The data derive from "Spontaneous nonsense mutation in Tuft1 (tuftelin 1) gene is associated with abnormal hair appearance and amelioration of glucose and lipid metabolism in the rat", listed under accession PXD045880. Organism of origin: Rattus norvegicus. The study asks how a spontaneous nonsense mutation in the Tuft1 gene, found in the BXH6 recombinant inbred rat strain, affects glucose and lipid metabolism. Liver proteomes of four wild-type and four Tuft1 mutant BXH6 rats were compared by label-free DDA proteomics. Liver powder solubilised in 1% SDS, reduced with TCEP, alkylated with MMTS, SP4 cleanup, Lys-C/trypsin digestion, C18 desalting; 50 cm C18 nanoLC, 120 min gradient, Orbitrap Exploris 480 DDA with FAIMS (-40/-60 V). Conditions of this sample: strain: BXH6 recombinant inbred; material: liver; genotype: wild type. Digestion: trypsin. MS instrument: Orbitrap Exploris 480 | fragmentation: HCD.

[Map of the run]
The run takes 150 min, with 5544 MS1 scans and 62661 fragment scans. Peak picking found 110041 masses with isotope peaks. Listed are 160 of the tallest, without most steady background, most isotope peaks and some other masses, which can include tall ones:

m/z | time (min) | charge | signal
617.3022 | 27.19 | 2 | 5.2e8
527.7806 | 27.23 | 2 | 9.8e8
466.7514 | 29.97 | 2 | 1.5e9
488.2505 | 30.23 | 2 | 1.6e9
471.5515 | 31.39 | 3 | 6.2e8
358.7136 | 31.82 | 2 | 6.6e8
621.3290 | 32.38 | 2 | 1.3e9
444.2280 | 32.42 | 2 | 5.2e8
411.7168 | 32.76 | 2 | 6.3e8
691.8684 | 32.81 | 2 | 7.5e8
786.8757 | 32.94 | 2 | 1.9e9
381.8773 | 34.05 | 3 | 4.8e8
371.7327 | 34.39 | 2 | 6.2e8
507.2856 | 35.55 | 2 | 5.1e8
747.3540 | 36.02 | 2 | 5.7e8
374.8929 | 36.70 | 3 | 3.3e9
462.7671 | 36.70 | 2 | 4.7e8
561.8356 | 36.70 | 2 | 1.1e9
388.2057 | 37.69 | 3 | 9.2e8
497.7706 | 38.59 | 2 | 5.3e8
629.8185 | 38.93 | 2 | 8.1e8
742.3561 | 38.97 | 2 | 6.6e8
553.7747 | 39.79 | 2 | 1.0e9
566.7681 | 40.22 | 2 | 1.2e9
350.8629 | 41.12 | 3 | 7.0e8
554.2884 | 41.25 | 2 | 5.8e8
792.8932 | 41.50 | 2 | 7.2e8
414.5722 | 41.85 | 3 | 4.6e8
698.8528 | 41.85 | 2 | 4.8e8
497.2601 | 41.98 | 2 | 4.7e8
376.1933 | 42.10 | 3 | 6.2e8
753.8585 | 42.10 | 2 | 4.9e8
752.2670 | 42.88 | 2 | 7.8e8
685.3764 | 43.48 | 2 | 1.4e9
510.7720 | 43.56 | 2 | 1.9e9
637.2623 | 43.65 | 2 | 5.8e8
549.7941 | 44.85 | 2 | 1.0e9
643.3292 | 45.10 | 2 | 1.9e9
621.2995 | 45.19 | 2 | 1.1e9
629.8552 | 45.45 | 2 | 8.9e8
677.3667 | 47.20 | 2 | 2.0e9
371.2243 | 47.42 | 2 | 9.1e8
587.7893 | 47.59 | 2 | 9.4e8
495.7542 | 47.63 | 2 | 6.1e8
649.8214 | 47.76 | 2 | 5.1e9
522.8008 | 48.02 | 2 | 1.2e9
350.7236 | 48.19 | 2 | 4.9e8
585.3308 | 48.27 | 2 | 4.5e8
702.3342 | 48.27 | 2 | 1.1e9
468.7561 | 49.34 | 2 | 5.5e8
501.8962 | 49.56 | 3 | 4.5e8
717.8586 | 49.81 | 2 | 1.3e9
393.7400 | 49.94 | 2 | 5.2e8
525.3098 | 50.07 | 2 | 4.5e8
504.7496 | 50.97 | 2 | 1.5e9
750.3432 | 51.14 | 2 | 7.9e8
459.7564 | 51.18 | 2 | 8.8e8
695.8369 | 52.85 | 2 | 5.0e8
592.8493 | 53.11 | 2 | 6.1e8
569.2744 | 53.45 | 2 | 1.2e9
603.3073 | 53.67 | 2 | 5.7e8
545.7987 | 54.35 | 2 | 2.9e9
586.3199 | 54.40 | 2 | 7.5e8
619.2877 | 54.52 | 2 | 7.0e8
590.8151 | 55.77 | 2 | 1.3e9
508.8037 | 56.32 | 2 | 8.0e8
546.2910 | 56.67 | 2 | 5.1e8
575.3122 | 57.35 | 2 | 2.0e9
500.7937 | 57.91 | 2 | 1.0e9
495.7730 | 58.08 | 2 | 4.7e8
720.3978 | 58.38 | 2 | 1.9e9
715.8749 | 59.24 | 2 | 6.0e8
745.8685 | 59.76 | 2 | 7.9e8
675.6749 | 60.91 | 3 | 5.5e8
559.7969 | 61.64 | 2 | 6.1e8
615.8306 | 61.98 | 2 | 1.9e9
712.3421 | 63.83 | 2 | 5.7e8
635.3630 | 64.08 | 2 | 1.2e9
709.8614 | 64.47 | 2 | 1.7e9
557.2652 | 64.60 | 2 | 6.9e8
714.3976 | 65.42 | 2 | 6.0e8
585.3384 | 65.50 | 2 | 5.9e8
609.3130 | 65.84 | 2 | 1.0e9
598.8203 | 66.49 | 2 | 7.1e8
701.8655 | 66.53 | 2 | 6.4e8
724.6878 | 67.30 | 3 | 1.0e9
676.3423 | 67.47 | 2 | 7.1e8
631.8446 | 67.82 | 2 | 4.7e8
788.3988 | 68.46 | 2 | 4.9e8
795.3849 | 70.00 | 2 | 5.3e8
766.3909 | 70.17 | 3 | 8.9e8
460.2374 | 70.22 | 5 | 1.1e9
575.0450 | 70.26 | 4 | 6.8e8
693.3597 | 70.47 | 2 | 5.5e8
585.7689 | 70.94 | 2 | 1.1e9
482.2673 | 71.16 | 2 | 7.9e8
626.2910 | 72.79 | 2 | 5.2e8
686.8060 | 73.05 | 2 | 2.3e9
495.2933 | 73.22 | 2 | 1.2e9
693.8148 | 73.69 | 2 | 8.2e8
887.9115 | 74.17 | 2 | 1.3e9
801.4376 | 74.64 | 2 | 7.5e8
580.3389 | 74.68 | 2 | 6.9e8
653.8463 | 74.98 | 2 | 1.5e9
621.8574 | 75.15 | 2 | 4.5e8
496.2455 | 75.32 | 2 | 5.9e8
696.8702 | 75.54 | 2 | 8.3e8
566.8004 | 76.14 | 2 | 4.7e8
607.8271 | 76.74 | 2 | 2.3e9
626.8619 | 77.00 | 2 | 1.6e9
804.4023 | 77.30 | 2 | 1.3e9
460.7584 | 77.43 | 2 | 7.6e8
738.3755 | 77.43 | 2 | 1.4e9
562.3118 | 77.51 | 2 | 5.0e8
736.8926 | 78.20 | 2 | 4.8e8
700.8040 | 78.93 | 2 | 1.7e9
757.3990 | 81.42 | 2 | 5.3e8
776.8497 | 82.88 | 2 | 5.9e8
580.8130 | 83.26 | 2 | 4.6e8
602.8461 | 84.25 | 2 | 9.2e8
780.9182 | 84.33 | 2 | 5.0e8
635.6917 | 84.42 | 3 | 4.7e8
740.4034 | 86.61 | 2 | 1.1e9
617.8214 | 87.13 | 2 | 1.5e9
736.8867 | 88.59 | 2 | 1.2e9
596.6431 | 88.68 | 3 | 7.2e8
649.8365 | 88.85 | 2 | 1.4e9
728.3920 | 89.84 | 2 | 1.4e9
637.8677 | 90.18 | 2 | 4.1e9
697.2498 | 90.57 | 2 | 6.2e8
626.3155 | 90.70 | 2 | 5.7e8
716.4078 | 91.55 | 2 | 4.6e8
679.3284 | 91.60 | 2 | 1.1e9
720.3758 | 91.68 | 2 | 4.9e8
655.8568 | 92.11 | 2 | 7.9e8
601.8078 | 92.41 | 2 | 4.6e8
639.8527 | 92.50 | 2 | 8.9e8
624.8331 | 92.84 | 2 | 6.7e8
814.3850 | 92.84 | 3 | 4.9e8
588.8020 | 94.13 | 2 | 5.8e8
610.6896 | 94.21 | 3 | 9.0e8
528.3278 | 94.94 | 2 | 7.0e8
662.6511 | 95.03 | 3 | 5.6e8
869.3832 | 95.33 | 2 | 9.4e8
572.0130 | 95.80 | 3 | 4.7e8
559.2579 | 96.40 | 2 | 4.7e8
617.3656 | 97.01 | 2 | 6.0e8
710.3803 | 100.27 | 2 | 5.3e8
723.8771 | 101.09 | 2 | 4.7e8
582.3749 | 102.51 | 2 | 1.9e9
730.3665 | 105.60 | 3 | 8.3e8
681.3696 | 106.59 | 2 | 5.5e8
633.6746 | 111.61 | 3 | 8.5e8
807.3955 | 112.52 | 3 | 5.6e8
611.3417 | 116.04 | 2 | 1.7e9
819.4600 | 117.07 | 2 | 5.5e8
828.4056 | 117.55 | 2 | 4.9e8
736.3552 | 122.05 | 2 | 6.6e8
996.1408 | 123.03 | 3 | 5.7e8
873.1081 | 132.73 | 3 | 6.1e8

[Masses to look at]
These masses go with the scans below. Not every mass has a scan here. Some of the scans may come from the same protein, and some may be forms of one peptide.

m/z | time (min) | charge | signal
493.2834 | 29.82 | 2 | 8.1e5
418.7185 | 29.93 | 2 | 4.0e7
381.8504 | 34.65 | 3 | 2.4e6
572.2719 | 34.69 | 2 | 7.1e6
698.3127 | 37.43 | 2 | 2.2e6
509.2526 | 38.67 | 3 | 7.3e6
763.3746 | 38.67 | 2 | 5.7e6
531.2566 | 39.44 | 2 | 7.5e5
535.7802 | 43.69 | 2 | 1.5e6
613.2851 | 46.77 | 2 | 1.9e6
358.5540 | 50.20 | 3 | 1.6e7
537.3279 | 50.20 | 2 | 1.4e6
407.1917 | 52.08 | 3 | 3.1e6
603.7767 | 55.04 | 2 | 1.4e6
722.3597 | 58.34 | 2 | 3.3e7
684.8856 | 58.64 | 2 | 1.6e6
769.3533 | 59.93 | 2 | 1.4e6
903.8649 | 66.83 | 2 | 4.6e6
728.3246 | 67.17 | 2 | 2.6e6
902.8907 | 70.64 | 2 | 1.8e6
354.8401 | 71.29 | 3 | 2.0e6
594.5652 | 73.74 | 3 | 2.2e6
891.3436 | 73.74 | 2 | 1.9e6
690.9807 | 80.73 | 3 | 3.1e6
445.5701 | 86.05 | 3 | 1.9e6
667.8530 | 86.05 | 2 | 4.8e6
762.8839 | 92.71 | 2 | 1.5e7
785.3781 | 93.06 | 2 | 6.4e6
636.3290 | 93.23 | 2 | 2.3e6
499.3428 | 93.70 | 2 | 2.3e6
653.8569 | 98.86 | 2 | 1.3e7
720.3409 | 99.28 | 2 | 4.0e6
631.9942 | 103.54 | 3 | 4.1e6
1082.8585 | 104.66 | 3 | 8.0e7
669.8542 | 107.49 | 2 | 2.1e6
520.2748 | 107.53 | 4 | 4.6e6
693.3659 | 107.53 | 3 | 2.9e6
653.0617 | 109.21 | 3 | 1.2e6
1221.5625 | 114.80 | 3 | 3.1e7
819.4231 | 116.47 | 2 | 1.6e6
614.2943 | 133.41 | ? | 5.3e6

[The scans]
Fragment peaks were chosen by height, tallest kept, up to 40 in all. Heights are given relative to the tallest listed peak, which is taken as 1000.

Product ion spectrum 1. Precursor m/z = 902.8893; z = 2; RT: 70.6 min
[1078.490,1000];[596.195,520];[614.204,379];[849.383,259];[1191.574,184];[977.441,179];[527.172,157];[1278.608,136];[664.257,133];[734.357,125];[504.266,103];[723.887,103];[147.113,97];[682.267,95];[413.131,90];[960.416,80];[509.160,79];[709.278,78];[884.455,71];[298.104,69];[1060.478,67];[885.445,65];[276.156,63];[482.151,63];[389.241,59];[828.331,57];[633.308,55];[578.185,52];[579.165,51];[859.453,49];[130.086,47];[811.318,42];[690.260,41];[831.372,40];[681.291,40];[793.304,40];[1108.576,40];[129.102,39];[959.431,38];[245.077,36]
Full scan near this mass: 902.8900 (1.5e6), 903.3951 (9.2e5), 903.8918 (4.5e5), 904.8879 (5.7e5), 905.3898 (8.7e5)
Fragment assignments:
ion	m/z
y1	147.113
y2	276.156
y3	389.241
y4	504.266
y5	633.308
y6	734.357
y7	849.383
y8	977.441
y9	1078.490
y10	1191.574
y11	1278.608
b3	298.104
b4	413.131
b5	527.172
b6	614.204
b8	828.331
y1-H2O	129.102
y1-NH3	130.086
y7-H2O	831.372
y8-H2O	959.431
y8-NH3	960.416
y9-H2O	1060.478
b5-H2O	509.160
b6-H2O	596.195
b7-H2O	709.278
int ED	245.077
Matches:
1. (-17.03)-QGEDNSITQDTEDLEK, 99%

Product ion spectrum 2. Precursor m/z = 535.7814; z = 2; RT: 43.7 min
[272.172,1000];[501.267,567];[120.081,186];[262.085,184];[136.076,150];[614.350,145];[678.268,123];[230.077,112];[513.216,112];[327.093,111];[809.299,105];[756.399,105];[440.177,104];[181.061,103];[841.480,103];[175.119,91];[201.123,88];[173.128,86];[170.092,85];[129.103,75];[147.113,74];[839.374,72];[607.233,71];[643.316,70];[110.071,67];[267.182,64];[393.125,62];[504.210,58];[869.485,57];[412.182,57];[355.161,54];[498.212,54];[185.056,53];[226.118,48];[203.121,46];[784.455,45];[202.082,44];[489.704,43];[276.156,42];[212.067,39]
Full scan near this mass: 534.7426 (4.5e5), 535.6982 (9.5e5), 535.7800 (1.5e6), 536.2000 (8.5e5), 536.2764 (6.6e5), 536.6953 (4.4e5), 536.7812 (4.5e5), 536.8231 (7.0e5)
Fragment assignments:
ion	m/z
y1	147.113
y2	276.156
y4	501.267
y5	614.350
y7	784.455
y8	841.480
b2	230.077
y1-H2O	129.103
b2-H2O	212.067
b4-NH3	327.093
b5-NH3	440.177
a2	202.082
int PQE	355.161
Matches:
1. DNGGLIPQEK, 99%

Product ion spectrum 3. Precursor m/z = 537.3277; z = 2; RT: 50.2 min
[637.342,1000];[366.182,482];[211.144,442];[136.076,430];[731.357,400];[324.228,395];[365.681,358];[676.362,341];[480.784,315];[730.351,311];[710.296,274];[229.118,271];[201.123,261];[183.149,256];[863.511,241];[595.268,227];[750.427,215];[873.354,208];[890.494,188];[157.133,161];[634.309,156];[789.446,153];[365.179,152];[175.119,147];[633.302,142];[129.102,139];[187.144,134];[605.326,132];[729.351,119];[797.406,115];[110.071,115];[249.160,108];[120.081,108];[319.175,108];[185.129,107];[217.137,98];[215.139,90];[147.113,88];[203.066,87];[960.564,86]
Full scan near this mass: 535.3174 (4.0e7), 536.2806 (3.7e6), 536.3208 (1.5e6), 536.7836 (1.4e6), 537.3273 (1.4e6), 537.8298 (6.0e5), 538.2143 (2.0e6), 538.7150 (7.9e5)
Fragment assignments:
ion	m/z
y1	175.119
y5	637.342
y5^2+	319.175
y6	750.427
y7	863.511
y8	960.564
y8^2+	480.784
b2	211.144
b3	324.228
a2	183.149
immonium H	110.071
Matches:
1. LPLLPHEVR, 99%

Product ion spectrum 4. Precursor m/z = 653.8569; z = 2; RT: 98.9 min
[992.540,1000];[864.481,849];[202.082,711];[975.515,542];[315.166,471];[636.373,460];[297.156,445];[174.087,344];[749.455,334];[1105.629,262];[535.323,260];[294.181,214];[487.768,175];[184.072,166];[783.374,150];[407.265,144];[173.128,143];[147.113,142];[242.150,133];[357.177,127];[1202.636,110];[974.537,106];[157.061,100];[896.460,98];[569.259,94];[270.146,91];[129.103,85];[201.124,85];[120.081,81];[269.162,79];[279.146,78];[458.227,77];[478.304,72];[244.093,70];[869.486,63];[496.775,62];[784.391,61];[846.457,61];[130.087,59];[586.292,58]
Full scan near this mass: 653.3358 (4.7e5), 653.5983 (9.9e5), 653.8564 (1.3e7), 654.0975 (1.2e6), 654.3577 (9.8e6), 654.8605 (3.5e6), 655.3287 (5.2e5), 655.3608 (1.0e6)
Fragment assignments:
ion	m/z
y1	147.113
y2	294.181
y3	407.265
y4	478.304
y5	535.323
y6	636.373
y7	749.455
y8	864.481
y9	992.540
y9^2+	496.775
y10	1105.629
b2	202.082
b3	315.166
y1-H2O	129.103
y1-NH3	130.087
y9-H2O	974.537
y9-NH3	975.515
y9-H2O^2+	487.768
b2-H2O	184.072
b3-H2O	297.156
a2	174.087
int SI-CO	173.128
int SI	201.124
int IQ	242.150
int QD	244.093
int IQD	357.177
int QDIT	458.227
immonium F	120.081
Matches:
1. NSIQDITGALFK, 99%

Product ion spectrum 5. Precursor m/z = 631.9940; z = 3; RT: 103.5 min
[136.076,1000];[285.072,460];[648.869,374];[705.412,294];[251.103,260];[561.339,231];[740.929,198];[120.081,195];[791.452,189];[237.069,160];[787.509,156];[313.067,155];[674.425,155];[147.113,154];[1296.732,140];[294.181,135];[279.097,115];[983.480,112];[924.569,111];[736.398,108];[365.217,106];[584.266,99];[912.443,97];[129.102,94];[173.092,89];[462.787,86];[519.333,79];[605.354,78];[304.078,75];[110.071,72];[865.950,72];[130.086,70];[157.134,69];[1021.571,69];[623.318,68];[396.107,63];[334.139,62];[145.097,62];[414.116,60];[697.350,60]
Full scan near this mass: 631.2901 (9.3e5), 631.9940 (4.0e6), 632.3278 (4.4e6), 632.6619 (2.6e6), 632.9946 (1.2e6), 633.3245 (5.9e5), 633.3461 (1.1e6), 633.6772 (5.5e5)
Fragment assignments:
ion	m/z
y1	147.113
y2	294.181
y3	365.217
y5	561.339
y6	674.425
y7	787.509
y8	924.569
y8^2+	462.787
y9^2+	519.333
y11^2+	605.354
y12	1296.732
y12^2+	648.869
y13^2+	705.412
y14^2+	740.929
y15^2+	791.452
y16^2+	865.950
b2	313.067
b3	414.116
y1-H2O	129.102
y1-NH3	130.086
b3-H2O	396.107
a2	285.072
int TA-CO	145.097
int TA	173.092
immonium H	110.071
immonium F	120.081
immonium Y	136.076
Matches:
1. YC(+45.99)TAISGDLHILPVAFK, 99%
Likely co-fragmented peptide: DYANTLFIC(+45.99)R, 2+, precursor 631.29. Ions: b2 279.097, y4 584.266, y5 697.350, y7 912.443, y8 983.480

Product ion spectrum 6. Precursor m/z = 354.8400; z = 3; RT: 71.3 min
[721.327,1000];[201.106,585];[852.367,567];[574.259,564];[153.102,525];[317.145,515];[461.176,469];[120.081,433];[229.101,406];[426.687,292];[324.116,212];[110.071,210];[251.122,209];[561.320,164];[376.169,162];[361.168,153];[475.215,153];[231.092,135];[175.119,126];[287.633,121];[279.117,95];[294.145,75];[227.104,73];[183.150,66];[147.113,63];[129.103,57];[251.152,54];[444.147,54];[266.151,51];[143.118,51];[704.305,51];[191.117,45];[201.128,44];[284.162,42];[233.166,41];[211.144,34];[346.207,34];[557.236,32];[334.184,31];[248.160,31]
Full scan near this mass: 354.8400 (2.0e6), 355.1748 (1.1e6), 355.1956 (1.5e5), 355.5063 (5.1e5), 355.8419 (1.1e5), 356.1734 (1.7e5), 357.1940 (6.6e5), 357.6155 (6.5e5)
Fragment assignments:
ion	m/z
y1	175.119
y2	324.116
y3	461.176
y3^2+	231.092
y4	574.259
y4^2+	287.633
y5	721.327
y5^2+	361.168
y6	852.367
y6^2+	426.687
y7^2+	475.215
y7^3+	317.145
b2	211.144
y3-NH3	444.147
y4-NH3	557.236
y4-NH3^2+	279.117
y5-NH3	704.305
a2	183.150
int PM-CO	201.106
int PM	229.101
int LH	251.152
int PMF	376.169
immonium H	110.071
immonium F	120.081
Matches:
1. LPMFLHC(+45.99)R, 99%

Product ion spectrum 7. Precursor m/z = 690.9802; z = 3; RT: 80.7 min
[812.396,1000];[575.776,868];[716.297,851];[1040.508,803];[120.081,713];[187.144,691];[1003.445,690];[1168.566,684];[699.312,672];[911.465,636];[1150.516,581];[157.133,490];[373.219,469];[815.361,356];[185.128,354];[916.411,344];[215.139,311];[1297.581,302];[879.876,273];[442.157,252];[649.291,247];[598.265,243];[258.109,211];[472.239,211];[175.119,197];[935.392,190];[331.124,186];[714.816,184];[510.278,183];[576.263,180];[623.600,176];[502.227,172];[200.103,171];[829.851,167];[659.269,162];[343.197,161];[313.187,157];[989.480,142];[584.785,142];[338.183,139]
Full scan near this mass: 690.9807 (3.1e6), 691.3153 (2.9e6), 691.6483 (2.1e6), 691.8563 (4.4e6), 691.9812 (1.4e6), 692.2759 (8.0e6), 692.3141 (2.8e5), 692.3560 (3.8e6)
Fragment assignments:
ion	m/z
y1	175.119
y3	373.219
y4	510.278
y5	659.269
y6	716.297
y7	815.361
y8	916.411
y9	1003.445
y9^2+	502.227
y10	1150.516
y11	1297.581
y11^2+	649.291
y12^2+	714.816
y15^2+	879.876
b2	185.128
b3	313.187
y16-NH3^2+	935.392
a2	157.133
int AQ	200.103
int TND	331.124
immonium F	120.081
Matches:
1. LAQTNDMFFSTVGC(+45.99)HPTR, 99%
Likely co-fragmented peptide: TLQEVLTMEYR, 2+, precursor 691.86. Ions: b2 215.139, y2 338.183, b3 343.197, b4 472.239, y4 598.265, y5 699.312, y6 812.396, y7 911.465, y8 1040.508, y9 1168.566

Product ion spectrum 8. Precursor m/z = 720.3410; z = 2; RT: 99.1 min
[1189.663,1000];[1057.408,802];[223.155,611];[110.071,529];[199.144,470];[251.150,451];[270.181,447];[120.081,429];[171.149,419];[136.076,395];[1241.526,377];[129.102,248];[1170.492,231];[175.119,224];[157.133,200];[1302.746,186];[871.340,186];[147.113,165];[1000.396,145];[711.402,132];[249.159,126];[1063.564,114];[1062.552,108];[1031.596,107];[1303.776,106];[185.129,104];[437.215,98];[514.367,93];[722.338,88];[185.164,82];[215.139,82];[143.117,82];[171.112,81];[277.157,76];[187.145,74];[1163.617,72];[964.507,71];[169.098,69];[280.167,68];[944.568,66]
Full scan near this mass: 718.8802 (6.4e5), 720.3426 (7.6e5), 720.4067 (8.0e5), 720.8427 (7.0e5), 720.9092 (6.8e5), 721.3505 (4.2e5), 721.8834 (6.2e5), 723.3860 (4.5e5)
Fragment assignments:
ion	m/z
y1	175.119
y3	437.215
y7	871.340
y9	1057.408
y10	1170.492
y11	1241.526
b2	199.144
b3	270.181
a2	171.149
int VA-CO	143.117
int AI-CO	157.133
int VA	171.112
int AI	185.129
immonium F	120.081
Matches:
1. VVAIGEC(+45.99)GLDFDR, 99%

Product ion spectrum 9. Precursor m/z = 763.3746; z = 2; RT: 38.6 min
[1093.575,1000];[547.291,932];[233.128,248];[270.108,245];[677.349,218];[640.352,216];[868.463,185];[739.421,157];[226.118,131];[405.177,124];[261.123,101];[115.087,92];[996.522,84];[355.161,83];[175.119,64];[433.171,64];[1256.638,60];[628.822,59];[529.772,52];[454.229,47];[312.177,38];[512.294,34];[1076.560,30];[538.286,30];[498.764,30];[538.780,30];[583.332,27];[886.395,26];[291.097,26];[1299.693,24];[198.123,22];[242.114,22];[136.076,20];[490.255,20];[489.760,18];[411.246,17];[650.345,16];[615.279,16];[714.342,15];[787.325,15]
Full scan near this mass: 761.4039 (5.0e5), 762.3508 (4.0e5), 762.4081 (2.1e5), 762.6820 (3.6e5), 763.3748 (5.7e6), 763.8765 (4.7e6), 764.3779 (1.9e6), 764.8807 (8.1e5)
Fragment assignments:
ion	m/z
y1	175.119
y2	312.177
y3	411.246
y4	512.294
y5	583.332
y6	640.352
y7	739.421
y8	868.463
y9	996.522
y9^2+	498.764
y10	1093.575
y10^2+	547.291
y11	1256.638
y11^2+	628.822
y12^2+	677.349
b3	270.108
b4	433.171
b7	787.325
b8	886.395
y9-H2O^2+	489.760
y9-NH3^2+	490.255
y10-H2O^2+	538.286
y10-NH3^2+	538.780
a3	242.114
a4	405.177
int PQ-CO	198.123
int PQ	226.118
int PY-CO	233.128
int PY	261.123
int PQE	355.161
int PQEV	454.229
int PYPQE	615.279
int PYPQEV	714.342
immonium Y	136.076
Matches:
1. GDPYPQEVGATVHR, 99%

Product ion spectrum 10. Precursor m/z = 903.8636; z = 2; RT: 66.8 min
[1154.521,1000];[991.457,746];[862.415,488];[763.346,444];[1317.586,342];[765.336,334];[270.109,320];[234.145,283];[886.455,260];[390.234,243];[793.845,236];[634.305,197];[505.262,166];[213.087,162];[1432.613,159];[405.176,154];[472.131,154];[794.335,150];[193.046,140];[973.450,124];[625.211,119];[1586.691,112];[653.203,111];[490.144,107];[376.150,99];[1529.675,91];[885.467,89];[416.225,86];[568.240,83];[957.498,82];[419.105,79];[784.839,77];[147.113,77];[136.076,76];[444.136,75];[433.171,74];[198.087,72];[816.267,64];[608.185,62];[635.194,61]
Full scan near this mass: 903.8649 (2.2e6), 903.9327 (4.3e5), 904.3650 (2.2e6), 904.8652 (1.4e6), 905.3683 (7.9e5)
Fragment assignments:
ion	m/z
y1	147.113
y2	234.145
y4	390.234
y5	505.262
y6	634.305
y7	763.346
y8	862.415
y9	991.457
y10	1154.521
y11	1317.586
y12	1432.613
y13	1529.675
y13^2+	765.336
y14	1586.691
y14^2+	793.845
b5	490.144
b6	653.203
b7	816.267
y9-H2O	973.450
y14-H2O^2+	784.839
b5-H2O	472.131
b6-H2O	635.194
a2	193.046
a6	625.211
int PD	213.087
int GPD	270.109
int PDY	376.150
int C(+45.99)GPD	419.105
int GPDY	433.171
immonium Y	136.076
Matches:
1. AC(+45.99)GPDYYEVEEDGVSK, 99%

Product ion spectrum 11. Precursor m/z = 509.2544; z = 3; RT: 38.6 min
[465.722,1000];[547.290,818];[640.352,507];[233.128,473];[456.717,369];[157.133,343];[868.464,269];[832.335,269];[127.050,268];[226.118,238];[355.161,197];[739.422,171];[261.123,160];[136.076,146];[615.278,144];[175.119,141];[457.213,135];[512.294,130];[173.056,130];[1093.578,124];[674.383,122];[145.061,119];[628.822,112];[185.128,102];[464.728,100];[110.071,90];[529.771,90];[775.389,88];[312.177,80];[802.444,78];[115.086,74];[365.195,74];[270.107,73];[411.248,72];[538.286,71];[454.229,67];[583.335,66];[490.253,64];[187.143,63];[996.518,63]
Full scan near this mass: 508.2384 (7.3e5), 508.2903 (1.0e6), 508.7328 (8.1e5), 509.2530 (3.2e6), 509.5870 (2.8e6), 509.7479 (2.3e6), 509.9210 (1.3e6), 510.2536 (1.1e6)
Same neutral mass as scan 9, in a different charge state and at about the same time. Shared peaks include scan 9's y5, y6, y7, y8, y9, y10, y10^2+ and y11^2+.
Fragment assignments:
ion	m/z
y1	175.119
y2	312.177
y3	411.248
y4	512.294
y5	583.335
y6	640.352
y7	739.422
y8	868.464
y9	996.518
y10	1093.578
y10^2+	547.290
y11^2+	628.822
b2	173.056
b3	270.107
y9-NH3^2+	490.253
y10-H2O^2+	538.286
a2	145.061
int PQ	226.118
int PY-CO	233.128
int PY	261.123
int PQE	355.161
int PQEV	454.229
int PYPQE	615.278
immonium H	110.071
immonium Y	136.076
Matches:
1. GDPYPQEVGATVHR, 99%

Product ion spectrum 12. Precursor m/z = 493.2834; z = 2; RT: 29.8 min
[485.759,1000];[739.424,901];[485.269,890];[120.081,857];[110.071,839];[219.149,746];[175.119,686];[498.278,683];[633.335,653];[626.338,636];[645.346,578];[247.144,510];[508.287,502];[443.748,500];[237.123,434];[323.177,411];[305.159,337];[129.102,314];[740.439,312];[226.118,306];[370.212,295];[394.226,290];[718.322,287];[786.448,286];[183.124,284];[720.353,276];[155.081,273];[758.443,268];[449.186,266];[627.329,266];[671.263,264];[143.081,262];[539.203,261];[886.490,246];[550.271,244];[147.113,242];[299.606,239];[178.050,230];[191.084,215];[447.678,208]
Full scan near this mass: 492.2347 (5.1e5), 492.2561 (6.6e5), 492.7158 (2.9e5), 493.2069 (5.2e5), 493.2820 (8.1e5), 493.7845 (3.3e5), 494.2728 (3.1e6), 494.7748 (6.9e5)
Fragment assignments:
ion	m/z
y1	175.119
y4	498.278
y5	626.338
y6	739.424
y6^2+	370.212
y7	886.490
y7^2+	443.748
b2	247.144
y5-NH3^2+	305.159
a2	219.149
immonium H	110.071
immonium F	120.081
Matches:
1. VFLQHVSR, 99%

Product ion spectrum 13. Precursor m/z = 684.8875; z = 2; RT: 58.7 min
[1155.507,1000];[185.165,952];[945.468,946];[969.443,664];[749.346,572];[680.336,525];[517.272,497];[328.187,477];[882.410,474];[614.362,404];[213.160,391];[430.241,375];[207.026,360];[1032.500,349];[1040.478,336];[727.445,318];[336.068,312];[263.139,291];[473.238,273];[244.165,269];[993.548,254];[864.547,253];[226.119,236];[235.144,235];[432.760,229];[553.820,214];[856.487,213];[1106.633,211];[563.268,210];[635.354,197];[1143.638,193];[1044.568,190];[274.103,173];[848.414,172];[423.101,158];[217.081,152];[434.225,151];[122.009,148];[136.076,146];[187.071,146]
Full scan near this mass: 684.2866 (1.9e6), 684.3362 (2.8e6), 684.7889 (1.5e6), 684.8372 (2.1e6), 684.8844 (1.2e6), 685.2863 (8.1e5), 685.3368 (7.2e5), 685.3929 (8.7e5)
Fragment assignments:
ion	m/z
y6	614.362
y7	727.445
y8^2+	432.760
y9	993.548
y10	1106.633
y10^2+	553.820
y11^2+	635.354
b2	263.139
a2	235.144
immonium Y	136.076
Matches:
1. VYLEHITAIGPR, 99%
Likely co-fragmented peptide: C(+45.99)GESPVWEEASK, 2+, precursor 684.29. Ions: b2 207.026, b3 336.068, b4 423.101, y4 434.225, y5 563.268, y6 749.346, y7 848.414, y8 945.468, y9 1032.500

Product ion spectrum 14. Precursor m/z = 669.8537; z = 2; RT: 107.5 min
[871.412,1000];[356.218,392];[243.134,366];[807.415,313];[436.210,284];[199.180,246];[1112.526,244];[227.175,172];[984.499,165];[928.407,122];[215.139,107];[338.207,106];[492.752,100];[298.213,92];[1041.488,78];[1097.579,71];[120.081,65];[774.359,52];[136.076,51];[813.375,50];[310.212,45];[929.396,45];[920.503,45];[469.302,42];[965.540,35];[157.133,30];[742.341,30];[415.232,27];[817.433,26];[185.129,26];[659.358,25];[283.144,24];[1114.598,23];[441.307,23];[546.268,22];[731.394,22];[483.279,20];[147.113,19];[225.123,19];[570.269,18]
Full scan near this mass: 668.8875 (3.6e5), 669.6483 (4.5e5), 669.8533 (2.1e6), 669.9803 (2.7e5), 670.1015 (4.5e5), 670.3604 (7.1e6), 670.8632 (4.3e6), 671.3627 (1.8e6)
Fragment assignments:
ion	m/z
y1	147.113
y6	742.341
y7	813.375
y8	928.407
y9	1041.488
y10	1112.526
b2	227.175
b3	298.213
a2	199.180
immonium F	120.081
Matches:
1. LIALDAADDFFK, 99%
Likely co-fragmented peptide: ELILPGFTFM(+15.99)R, 2+, precursor 670.36. Ions: b2 243.134, b3 356.218, b4 469.302, y4 570.269, y6 774.359, y7 871.412, y8 984.499, y9 1097.579

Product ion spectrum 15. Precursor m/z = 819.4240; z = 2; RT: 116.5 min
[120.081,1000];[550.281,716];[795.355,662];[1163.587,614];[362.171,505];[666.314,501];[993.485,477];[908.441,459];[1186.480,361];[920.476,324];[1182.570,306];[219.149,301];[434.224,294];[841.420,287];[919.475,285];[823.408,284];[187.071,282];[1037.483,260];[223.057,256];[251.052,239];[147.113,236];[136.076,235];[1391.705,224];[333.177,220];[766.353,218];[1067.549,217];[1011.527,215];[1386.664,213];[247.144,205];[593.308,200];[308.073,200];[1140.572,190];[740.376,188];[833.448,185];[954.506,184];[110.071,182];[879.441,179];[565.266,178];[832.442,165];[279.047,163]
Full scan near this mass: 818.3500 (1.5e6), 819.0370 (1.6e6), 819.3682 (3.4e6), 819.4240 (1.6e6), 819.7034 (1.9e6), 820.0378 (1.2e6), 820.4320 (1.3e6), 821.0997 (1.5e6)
Fragment assignments:
ion	m/z
y4	550.281
y6	766.353
y7	879.441
y8	993.485
y10	1163.587
y12	1391.705
b2	247.144
b3	362.171
a2	219.149
immonium F	120.081
Matches:
1. FVDIGINLTDPMFR, 99%

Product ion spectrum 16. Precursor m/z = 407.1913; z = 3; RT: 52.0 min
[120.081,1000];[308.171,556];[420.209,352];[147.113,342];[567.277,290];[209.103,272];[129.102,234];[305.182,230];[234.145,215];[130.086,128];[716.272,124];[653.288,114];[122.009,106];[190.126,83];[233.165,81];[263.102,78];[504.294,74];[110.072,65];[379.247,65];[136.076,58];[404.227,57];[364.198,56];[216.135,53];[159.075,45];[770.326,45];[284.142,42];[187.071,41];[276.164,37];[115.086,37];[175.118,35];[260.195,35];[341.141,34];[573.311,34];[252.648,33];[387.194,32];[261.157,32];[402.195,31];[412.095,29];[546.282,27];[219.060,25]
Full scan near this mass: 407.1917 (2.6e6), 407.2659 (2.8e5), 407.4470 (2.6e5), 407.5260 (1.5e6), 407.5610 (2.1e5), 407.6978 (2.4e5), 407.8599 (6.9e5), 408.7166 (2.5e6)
Fragment assignments:
ion	m/z
y1	147.113
y2	234.145
y3	305.182
y4	420.209
y5	567.277
y5^2+	284.142
y6	716.272
b2	209.103
b3	308.171
b5	504.294
b5^2+	252.648
b6	653.288
y1-H2O	129.102
y1-NH3	130.086
y2-H2O	216.135
y4-H2O	402.195
int AS	159.075
int DA	187.071
int FD	263.102
immonium H	110.072
immonium F	120.081
Matches:
1. AHVVPC(+45.99)FDASK, 98%

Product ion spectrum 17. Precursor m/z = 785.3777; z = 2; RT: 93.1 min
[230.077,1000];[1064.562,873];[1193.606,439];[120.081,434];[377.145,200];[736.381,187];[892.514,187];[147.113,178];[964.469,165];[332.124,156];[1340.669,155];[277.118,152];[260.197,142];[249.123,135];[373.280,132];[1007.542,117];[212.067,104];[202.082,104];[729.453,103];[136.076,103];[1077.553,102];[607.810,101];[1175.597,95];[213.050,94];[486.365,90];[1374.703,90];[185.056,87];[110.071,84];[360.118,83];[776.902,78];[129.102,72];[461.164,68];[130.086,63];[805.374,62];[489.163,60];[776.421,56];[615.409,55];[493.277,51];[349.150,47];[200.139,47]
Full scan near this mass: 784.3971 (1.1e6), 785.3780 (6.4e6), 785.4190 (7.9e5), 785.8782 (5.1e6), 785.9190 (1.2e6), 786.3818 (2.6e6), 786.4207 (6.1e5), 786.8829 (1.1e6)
Fragment assignments:
ion	m/z
y1	147.113
y2	260.197
y3	373.280
y4	486.365
y5	615.409
y6	729.453
y7	892.514
y8	1007.542
y9	1064.562
y10	1193.606
y11	1340.669
b2	230.077
b3	377.145
y1-H2O	129.102
y1-NH3	130.086
y10-H2O	1175.597
b2-H2O	212.067
b2-NH3	213.050
b3-NH3	360.118
b4-NH3	489.163
a2	202.082
a3	349.150
int FE-CO	249.123
int FE	277.118
immonium F	120.081
immonium Y	136.076
Matches:
1. DNFEGDYNELLLK, 99%

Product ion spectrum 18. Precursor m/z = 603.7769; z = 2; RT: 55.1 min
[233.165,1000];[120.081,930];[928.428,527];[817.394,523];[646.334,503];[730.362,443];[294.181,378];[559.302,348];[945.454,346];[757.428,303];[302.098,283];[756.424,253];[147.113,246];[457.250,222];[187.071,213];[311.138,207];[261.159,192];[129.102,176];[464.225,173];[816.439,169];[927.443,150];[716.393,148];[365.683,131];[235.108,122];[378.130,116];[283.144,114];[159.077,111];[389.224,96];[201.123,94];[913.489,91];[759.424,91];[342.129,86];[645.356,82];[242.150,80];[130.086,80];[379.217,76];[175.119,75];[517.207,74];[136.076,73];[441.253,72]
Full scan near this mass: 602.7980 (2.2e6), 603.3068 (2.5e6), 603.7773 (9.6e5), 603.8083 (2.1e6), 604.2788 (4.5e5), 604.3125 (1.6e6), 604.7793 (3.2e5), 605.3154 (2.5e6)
Fragment assignments:
ion	m/z
y1	175.119
y5	559.302
y6	646.334
y7	759.424
y8	816.439
y9	913.489
y9^2+	457.250
Matches:
1. C(+45.99)SGPGLSPGMVR, 99%

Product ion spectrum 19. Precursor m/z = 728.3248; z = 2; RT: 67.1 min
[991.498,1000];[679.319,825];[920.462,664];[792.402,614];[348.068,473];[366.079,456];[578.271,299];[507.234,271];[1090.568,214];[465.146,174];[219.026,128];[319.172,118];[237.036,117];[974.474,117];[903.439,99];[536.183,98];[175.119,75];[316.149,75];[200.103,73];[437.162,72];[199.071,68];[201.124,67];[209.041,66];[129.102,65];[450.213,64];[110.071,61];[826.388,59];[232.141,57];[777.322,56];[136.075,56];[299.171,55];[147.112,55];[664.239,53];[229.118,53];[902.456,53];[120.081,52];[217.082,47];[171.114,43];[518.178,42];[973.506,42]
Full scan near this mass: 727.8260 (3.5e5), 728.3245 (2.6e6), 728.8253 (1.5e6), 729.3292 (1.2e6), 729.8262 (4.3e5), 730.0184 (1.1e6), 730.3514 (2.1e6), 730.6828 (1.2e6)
Fragment assignments:
ion	m/z
y1	175.119
y2	232.141
y3	319.172
y4	450.213
y5	507.234
y6	578.271
y7	679.319
y8	792.402
y9	920.462
y10	991.498
y11	1090.568
b2	237.036
b3	366.079
b4	465.146
b5	536.183
b6	664.239
b7	777.322
y9-H2O	902.456
y9-NH3	903.439
y10-NH3	974.474
b2-H2O	219.026
b3-H2O	348.068
b5-H2O	518.178
a2	209.041
int VA	171.114
int SE-H2O	199.071
int AQ	200.103
int EV-CO	201.124
int SE	217.082
int EV	229.118
int VAQ	299.171
int SEV	316.149
Matches:
1. C(+45.99)SEVAQLTAGMSGR, 99%

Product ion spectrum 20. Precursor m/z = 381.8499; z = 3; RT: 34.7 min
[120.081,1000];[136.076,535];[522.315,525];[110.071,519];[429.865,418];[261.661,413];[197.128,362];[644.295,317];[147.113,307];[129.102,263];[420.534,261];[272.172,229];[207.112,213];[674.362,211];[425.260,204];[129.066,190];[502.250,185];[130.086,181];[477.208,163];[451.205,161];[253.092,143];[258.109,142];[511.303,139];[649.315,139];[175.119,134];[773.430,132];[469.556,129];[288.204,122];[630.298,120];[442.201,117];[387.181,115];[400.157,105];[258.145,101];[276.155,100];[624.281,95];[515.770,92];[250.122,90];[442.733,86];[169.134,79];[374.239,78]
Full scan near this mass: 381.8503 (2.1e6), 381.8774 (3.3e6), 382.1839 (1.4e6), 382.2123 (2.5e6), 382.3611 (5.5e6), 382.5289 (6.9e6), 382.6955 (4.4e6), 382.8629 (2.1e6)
Fragment assignments:
ion	m/z
y1	147.113
y2	276.155
y4	502.250
y5	649.315
y7^2+	451.205
y1-H2O	129.102
y1-NH3	130.086
y2-H2O	258.145
y7-H2O^2+	442.201
b4-H2O	477.208
b5-H2O	624.281
int DHF	400.157
immonium H	110.071
immonium F	120.081
Matches:
1. ELDHFPEEK, 99%

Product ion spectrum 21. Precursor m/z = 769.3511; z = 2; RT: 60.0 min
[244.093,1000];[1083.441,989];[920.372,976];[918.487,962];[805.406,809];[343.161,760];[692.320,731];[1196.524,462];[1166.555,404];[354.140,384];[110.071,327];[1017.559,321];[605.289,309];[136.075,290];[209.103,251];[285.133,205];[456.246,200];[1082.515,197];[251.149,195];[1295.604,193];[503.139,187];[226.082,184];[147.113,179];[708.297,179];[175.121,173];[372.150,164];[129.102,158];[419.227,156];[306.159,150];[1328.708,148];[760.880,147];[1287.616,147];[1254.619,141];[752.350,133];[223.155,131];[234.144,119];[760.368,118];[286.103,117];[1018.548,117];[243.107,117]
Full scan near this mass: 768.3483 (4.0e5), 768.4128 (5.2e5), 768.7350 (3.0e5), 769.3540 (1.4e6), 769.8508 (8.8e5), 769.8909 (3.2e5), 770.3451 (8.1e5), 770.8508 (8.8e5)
Fragment assignments:
ion	m/z
y1	147.113
y5	419.227
y7	605.289
y8	692.320
y9	805.406
y10	918.487
y11	1017.559
y12	1166.555
b2	244.093
b3	372.150
y1-H2O	129.102
b2-H2O	226.082
b3-H2O	354.140
b4-H2O	503.139
int NQ	243.107
Matches:
1. ENQC(+45.99)VIISGESGAGK, 99%

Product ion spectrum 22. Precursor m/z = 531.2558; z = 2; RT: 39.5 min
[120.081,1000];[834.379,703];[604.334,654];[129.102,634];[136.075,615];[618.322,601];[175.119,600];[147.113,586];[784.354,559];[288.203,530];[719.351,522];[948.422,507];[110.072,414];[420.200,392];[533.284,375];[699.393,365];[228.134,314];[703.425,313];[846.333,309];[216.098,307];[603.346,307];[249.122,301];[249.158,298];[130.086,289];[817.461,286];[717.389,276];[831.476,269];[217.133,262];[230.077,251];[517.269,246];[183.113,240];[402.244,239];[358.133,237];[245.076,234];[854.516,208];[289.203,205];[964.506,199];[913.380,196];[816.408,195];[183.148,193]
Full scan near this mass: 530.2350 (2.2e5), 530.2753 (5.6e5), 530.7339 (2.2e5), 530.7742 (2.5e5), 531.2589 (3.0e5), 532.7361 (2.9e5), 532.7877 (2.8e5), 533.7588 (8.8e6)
Fragment assignments:
ion	m/z
y1	175.119
y3	420.200
y4	533.284
y5	604.334
y6	719.351
y7	834.379
y8	948.422
b2	228.134
Matches:
1. LNDDAIMNR, 99%

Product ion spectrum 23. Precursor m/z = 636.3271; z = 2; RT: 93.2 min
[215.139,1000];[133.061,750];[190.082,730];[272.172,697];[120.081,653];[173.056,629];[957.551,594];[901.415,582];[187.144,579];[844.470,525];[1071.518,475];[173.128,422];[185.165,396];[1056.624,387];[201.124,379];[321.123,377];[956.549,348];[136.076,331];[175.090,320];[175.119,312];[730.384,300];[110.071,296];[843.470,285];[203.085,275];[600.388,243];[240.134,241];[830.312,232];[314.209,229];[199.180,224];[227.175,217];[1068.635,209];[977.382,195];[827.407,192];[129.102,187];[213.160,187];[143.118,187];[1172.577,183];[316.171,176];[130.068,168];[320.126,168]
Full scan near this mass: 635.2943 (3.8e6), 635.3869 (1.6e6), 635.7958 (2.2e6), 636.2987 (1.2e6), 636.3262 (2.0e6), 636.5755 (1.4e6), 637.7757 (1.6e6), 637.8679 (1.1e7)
Fragment assignments:
ion	m/z
y7	901.415
y9	1071.518
y10	1172.577
b2	201.124
y1-H2O	129.102
b3-H2O	240.134
a2	173.128
immonium Y	136.076
Matches:
1. VTGIYELSLC(+45.99)K, 90%

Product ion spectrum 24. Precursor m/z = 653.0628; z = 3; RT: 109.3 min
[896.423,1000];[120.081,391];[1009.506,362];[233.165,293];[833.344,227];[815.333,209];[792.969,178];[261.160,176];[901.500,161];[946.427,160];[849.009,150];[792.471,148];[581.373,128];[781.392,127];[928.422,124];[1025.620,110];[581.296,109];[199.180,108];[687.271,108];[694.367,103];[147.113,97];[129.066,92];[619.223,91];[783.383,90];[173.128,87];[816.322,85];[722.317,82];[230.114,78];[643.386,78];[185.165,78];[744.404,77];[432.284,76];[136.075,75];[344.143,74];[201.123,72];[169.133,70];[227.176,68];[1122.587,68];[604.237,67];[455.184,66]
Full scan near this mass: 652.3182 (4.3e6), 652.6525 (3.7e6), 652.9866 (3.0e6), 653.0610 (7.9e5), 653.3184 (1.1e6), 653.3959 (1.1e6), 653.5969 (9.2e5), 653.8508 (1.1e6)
Fragment assignments:
ion	m/z
y5	581.373
y10	1025.620
y12^2+	643.386
y15^2+	792.471
y16^2+	849.009
b2	261.160
a2	233.165
immonium F	120.081
y15^2+ isotope	792.969
Matches:
1. FLLGLQFLGTSAKPPLVR, 90%

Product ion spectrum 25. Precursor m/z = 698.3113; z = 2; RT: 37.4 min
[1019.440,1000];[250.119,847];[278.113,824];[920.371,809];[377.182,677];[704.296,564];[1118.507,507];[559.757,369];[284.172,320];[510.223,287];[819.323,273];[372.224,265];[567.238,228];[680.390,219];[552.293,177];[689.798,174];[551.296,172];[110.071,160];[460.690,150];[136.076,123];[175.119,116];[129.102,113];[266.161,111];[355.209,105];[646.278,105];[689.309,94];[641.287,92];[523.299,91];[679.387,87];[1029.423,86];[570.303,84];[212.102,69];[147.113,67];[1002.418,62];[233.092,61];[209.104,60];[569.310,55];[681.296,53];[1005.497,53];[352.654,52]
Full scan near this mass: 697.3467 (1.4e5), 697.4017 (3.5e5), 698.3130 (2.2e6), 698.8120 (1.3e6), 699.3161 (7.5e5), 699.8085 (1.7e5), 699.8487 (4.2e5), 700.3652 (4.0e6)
Fragment assignments:
ion	m/z
y1	175.119
y5	567.238
y6	704.296
y6^2+	352.654
y7	819.323
y8	920.371
y8^2+	460.690
y9	1019.440
y10	1118.507
y10^2+	559.757
y11^2+	641.287
b2	278.113
b3	377.182
y9-NH3	1002.418
a2	250.119
parent-H2O^2+	689.309
parent-NH3^2+	689.798
immonium H	110.071
immonium Y	136.076
Matches:
1. NYVVTDHGSC(+45.99)VR, 99%

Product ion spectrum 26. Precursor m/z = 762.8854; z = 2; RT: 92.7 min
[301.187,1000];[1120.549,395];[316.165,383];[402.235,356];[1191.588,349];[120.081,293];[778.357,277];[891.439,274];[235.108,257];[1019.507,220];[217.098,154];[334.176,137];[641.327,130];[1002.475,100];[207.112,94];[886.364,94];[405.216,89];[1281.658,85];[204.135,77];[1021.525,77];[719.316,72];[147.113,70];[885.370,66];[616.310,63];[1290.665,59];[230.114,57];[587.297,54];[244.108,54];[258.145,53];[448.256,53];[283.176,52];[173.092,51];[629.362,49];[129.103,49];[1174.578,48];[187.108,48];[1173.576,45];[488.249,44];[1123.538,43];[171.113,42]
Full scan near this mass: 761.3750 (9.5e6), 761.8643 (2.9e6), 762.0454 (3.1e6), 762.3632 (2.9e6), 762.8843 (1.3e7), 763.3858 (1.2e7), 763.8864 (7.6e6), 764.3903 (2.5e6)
Fragment assignments:
ion	m/z
y1	147.113
y2	204.135
y3	301.187
y4	402.235
y6	629.362
y7	778.357
y8	891.439
y9	1019.507
y10	1120.549
y11	1191.588
y12	1290.665
b2	235.108
b3	334.176
b4	405.216
b10	1123.538
y1-H2O	129.103
y2-NH3	187.108
y3-H2O	283.176
y9-NH3	1002.475
y11-H2O	1173.576
y11-H2O^2+	587.297
b2-H2O	217.098
b3-H2O	316.165
b5-H2O	488.249
b6-H2O	616.310
a2	207.112
int VA	171.113
int AT	173.092
int TQ	230.114
int SVA	258.145
immonium F	120.081
y11-H2O isotope	1174.578
Matches:
1. FSVATQIC(+45.99)NITPGK, 99%

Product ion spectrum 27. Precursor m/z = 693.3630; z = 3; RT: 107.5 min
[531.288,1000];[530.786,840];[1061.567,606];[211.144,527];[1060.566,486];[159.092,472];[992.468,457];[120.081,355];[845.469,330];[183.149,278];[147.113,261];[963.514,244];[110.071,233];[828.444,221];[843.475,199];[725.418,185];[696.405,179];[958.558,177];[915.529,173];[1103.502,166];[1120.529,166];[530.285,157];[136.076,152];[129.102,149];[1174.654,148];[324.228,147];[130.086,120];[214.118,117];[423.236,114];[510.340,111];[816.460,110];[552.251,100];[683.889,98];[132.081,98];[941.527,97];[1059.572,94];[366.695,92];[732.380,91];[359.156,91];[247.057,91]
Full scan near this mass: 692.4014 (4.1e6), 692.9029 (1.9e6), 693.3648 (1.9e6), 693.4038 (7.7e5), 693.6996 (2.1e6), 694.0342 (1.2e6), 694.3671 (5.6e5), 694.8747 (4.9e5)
Fragment assignments:
ion	m/z
y1	147.113
y4	510.340
y6	696.405
y7	843.475
y8	992.468
y9	1120.529
b6	732.380
b6^2+	366.695
b7	845.469
b7^2+	423.236
b8	958.558
y1-H2O	129.102
y1-NH3	130.086
y9-NH3	1103.502
y9-NH3^2+	552.251
int PLL	324.228
immonium H	110.071
immonium F	120.081
immonium W	159.092
Matches:
1. WPTHPLLIQC(+45.99)FADHILK, 99%

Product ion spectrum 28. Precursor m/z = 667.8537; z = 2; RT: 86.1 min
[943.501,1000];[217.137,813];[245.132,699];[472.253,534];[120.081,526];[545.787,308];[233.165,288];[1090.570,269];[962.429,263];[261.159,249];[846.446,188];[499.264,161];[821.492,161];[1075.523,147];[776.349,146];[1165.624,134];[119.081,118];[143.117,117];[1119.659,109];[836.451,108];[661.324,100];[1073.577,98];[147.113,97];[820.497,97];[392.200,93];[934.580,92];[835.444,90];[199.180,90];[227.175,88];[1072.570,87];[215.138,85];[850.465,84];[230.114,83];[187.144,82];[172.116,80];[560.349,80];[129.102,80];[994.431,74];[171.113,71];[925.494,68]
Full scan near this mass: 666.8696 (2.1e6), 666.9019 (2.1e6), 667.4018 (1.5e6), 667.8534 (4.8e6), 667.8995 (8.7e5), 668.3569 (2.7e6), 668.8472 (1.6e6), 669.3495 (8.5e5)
Fragment assignments:
ion	m/z
y1	147.113
y7	846.446
y8	943.501
y8^2+	472.253
y9	1090.570
y9^2+	545.787
b2	245.132
b3	392.200
b9	1073.577
y1-H2O	129.102
y8-H2O	925.494
y9-H2O	1072.570
a2	217.137
int LF-CO	233.165
int LF	261.159
immonium F	120.081
Matches:
1. MLFPEKLDVDK, 95%

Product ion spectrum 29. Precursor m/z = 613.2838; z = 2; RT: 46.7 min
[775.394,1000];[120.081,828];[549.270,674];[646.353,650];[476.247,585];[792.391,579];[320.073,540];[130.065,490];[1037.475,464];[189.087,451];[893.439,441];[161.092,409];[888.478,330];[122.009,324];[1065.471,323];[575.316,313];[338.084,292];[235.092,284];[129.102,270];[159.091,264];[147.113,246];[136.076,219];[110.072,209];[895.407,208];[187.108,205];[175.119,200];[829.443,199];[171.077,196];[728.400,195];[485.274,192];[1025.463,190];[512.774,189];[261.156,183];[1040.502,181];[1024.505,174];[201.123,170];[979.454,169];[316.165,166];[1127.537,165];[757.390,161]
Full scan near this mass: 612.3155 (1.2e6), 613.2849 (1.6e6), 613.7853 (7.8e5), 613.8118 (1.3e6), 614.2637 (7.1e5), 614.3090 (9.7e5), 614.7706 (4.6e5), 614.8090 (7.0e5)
Fragment assignments:
ion	m/z
y1	147.113
y2	261.156
y4	476.247
y5	575.316
y6	646.353
y7	775.394
y8	888.478
y9	1037.475
b2	189.087
b3	338.084
y1-H2O	129.102
y7-H2O	757.390
b2-H2O	171.077
b3-H2O	320.073
a2	161.092
int VS	187.108
Matches:
1. TSC(+45.99)IEAVSQNK, 99%

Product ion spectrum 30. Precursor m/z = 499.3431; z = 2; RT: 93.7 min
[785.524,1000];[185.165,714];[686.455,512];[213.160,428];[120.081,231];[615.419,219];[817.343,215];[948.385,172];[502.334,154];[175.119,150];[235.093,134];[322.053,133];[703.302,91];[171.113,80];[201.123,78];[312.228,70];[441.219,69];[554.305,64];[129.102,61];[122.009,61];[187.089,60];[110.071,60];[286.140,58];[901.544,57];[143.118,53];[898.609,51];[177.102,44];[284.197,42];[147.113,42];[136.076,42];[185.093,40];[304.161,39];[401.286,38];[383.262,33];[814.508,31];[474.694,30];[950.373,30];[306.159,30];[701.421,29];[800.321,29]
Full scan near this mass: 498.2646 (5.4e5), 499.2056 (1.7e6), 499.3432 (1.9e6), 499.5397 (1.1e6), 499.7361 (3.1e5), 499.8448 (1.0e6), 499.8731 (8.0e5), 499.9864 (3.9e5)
Fragment assignments:
ion	m/z
y1	175.119
y3	401.286
y4	502.334
y5	615.419
y6	686.455
y7	785.524
y8	898.609
b2	213.160
b3	312.228
b4	383.262
a2	185.165
int VA-CO	143.118
int VA	171.113
int IVA	284.197
Matches:
1. VIVALTLLR, 99%
Likely co-fragmented peptide: LC(+45.99)GDLMNC(+45.99)LHER, 3+, precursor 499.21. Ions: y2 304.161, y3 441.219, y4 554.305, y5 703.302, y6 817.343, y7 948.385

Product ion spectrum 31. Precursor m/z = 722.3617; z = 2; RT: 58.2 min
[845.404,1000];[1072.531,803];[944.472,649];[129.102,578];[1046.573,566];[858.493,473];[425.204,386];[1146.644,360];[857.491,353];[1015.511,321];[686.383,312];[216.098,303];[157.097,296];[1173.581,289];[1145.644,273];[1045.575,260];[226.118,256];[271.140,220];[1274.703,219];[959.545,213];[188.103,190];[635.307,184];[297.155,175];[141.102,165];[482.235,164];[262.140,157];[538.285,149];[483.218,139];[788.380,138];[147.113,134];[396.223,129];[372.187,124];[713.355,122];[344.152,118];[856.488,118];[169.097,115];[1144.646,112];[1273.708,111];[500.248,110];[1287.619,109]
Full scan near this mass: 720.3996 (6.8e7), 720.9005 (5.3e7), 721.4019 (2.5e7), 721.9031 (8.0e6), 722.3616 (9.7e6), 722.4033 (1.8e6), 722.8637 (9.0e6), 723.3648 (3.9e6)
Fragment assignments:
ion	m/z
y1	147.113
y2	262.140
y3	425.204
y4	538.285
y6	788.380
y7	845.404
y8	944.472
y9	1015.511
y10	1072.531
y11	1173.581
y12	1287.619
b2	157.097
b3	271.140
b4	372.187
b6	500.248
y12-H2O^2+	635.307
b6-H2O	482.235
b6-NH3	483.218
a2	129.102
parent-H2O^2+	713.355
int NT-CO	188.103
int NT	216.098
Matches:
1. GVNTGAVGSYIYDK, 99%

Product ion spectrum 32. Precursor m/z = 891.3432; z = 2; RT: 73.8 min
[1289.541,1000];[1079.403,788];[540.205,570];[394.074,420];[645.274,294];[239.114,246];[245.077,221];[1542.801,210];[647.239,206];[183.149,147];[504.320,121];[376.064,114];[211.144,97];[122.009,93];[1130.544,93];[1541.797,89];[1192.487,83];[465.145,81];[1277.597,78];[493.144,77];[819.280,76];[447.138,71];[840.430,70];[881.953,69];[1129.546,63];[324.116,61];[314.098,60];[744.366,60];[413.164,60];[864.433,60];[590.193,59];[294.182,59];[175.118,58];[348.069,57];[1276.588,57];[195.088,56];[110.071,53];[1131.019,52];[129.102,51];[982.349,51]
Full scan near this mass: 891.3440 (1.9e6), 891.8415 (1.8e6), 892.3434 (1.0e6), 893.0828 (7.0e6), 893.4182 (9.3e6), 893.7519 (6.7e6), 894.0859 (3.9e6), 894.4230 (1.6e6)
Fragment assignments:
ion	m/z
y1	175.118
y2	324.116
y5	647.239
y7	819.280
y8	982.349
y9	1079.403
y9^2+	540.205
y10	1192.487
y11	1289.541
y11^2+	645.274
b2	245.077
b3	394.074
b4	493.144
b5	590.193
b3-H2O	376.064
a4	465.145
int PL-CO	183.149
int HG	195.088
int PL	211.144
immonium H	110.071
Matches:
1. EDC(+45.99)VPLPYGDHGEC(+45.99)R, 99%

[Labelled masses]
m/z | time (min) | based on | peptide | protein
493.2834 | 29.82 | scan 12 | VFLQHVSR | Ermp1
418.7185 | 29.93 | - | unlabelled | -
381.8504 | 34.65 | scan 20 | ELDHFPEEK | Fech
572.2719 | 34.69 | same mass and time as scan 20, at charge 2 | ELDHFPEEK | Fech
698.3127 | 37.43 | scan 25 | NYVVTDHGSC(+45.99)VR | Egfr
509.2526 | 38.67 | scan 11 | GDPYPQEVGATVHR | Fech
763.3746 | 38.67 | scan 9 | GDPYPQEVGATVHR | Fech
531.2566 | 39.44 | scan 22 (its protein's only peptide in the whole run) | LNDDAIMNR | Itga9 (rests on one peptide)
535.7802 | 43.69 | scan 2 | DNGGLIPQEK | Cyp1a2
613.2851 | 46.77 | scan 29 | TSC(+45.99)IEAVSQNK | Complement C2 (Q7TP05)
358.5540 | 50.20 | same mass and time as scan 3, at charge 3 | LPLLPHEVR | Get3
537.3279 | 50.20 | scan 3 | LPLLPHEVR | Get3
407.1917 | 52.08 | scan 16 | AHVVPC(+45.99)FDASK | Flna
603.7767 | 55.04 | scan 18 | C(+45.99)SGPGLSPGMVR | Flna
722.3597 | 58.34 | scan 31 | GVNTGAVGSYIYDK | Crip2
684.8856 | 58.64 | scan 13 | VYLEHITAIGPR | Ermp1
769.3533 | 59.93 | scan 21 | ENQC(+45.99)VIISGESGAGK | Myo1e
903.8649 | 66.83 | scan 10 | AC(+45.99)GPDYYEVEEDGVSK | Egfr
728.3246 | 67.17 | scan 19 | C(+45.99)SEVAQLTAGMSGR | Atad3a
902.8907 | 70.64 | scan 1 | (-17.03)-QGEDNSITQDTEDLEK | Mtdh
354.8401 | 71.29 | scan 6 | LPMFLHC(+45.99)R | Tatdn1
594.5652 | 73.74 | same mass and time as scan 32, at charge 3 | EDC(+45.99)VPLPYGDHGEC(+45.99)R | T-kininogen 2 (P08932)
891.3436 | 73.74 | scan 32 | EDC(+45.99)VPLPYGDHGEC(+45.99)R | T-kininogen 2 (P08932)
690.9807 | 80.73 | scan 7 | LAQTNDMFFSTVGC(+45.99)HPTR | Tatdn1
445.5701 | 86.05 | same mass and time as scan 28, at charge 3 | MLFPEKLDVDK | a variant or close relative of Myo1e
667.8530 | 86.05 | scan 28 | MLFPEKLDVDK | a variant or close relative of Myo1e
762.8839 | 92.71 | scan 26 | FSVATQIC(+45.99)NITPGK | T-kininogen 2 (P08932) (or a close relative)
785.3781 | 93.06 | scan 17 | DNFEGDYNELLLK | Tdo2
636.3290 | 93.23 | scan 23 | VTGIYELSLC(+45.99)K | Kif1b
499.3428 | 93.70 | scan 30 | VIVALTLLR | Cyp4a10
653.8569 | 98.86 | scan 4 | NSIQDITGALFK | Cyp1a2
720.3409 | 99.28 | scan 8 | VVAIGEC(+45.99)GLDFDR | Tatdn1
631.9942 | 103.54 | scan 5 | YC(+45.99)TAISGDLHILPVAFK | Egfr
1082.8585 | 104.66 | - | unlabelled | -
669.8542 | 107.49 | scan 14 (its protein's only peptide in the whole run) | LIALDAADDFFK | Mreg (rests on one peptide)
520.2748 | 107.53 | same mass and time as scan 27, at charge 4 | WPTHPLLIQC(+45.99)FADHILK | Fech
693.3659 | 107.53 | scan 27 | WPTHPLLIQC(+45.99)FADHILK | Fech
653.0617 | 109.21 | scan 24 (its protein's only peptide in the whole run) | FLLGLQFLGTSAKPPLVR | Stat6 (rests on one peptide)
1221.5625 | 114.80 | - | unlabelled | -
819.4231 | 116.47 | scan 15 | FVDIGINLTDPMFR | Tatdn1
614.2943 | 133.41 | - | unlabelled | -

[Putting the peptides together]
- Scans 2 and 4: 2 peptides of Cytochrome P450 1A2 (Cyp1a2, P04799). These scans cover residues 277-288 and 295-304 of its 513 residues.
- Scans 5, 10 and 25: 3 peptides of Receptor protein-tyrosine kinase (Egfr, A0ABK0LZB0). These scans cover residues 303-330 and 366-382 of its 1214 residues.
- Scans 6, 7, 8 and 15: 4 peptides of Deoxyribonuclease TATDN1 (Tatdn1, A0A8I6AHP3). These scans cover residues 6-19, 63-80, 107-119 and 144-151 of its 295 residues.
- Scans 9, 11, 20 and 27: 3 peptides of Ferrochelatase (Fech, A0A8I6GEM4). These scans cover residues 257-282 and 303-316 of its 453 residues.
- Scans 12 and 13: 2 peptides of Endoplasmic reticulum metallopeptidase 1 (Ermp1, Q6UPR8). These scans cover residues 108-119 and 680-687 of its 898 residues.
- Scans 16 and 18: 2 peptides of Filamin A (Flna, A0A8I5ZV49). These scans cover residues 1152-1162 and 1453-1464 of its 2647 residues.
- Scans 21 and 28: 2 peptides of Unconventional myosin-Ie (Myo1e, Q63356) or of its close relatives.
- Scans 26 and 32: 2 peptides of T-kininogen 2 (P08932). These scans cover residues 118-131 and 215-229 of its 430 residues. 1 of the peptides could also come from a close relative.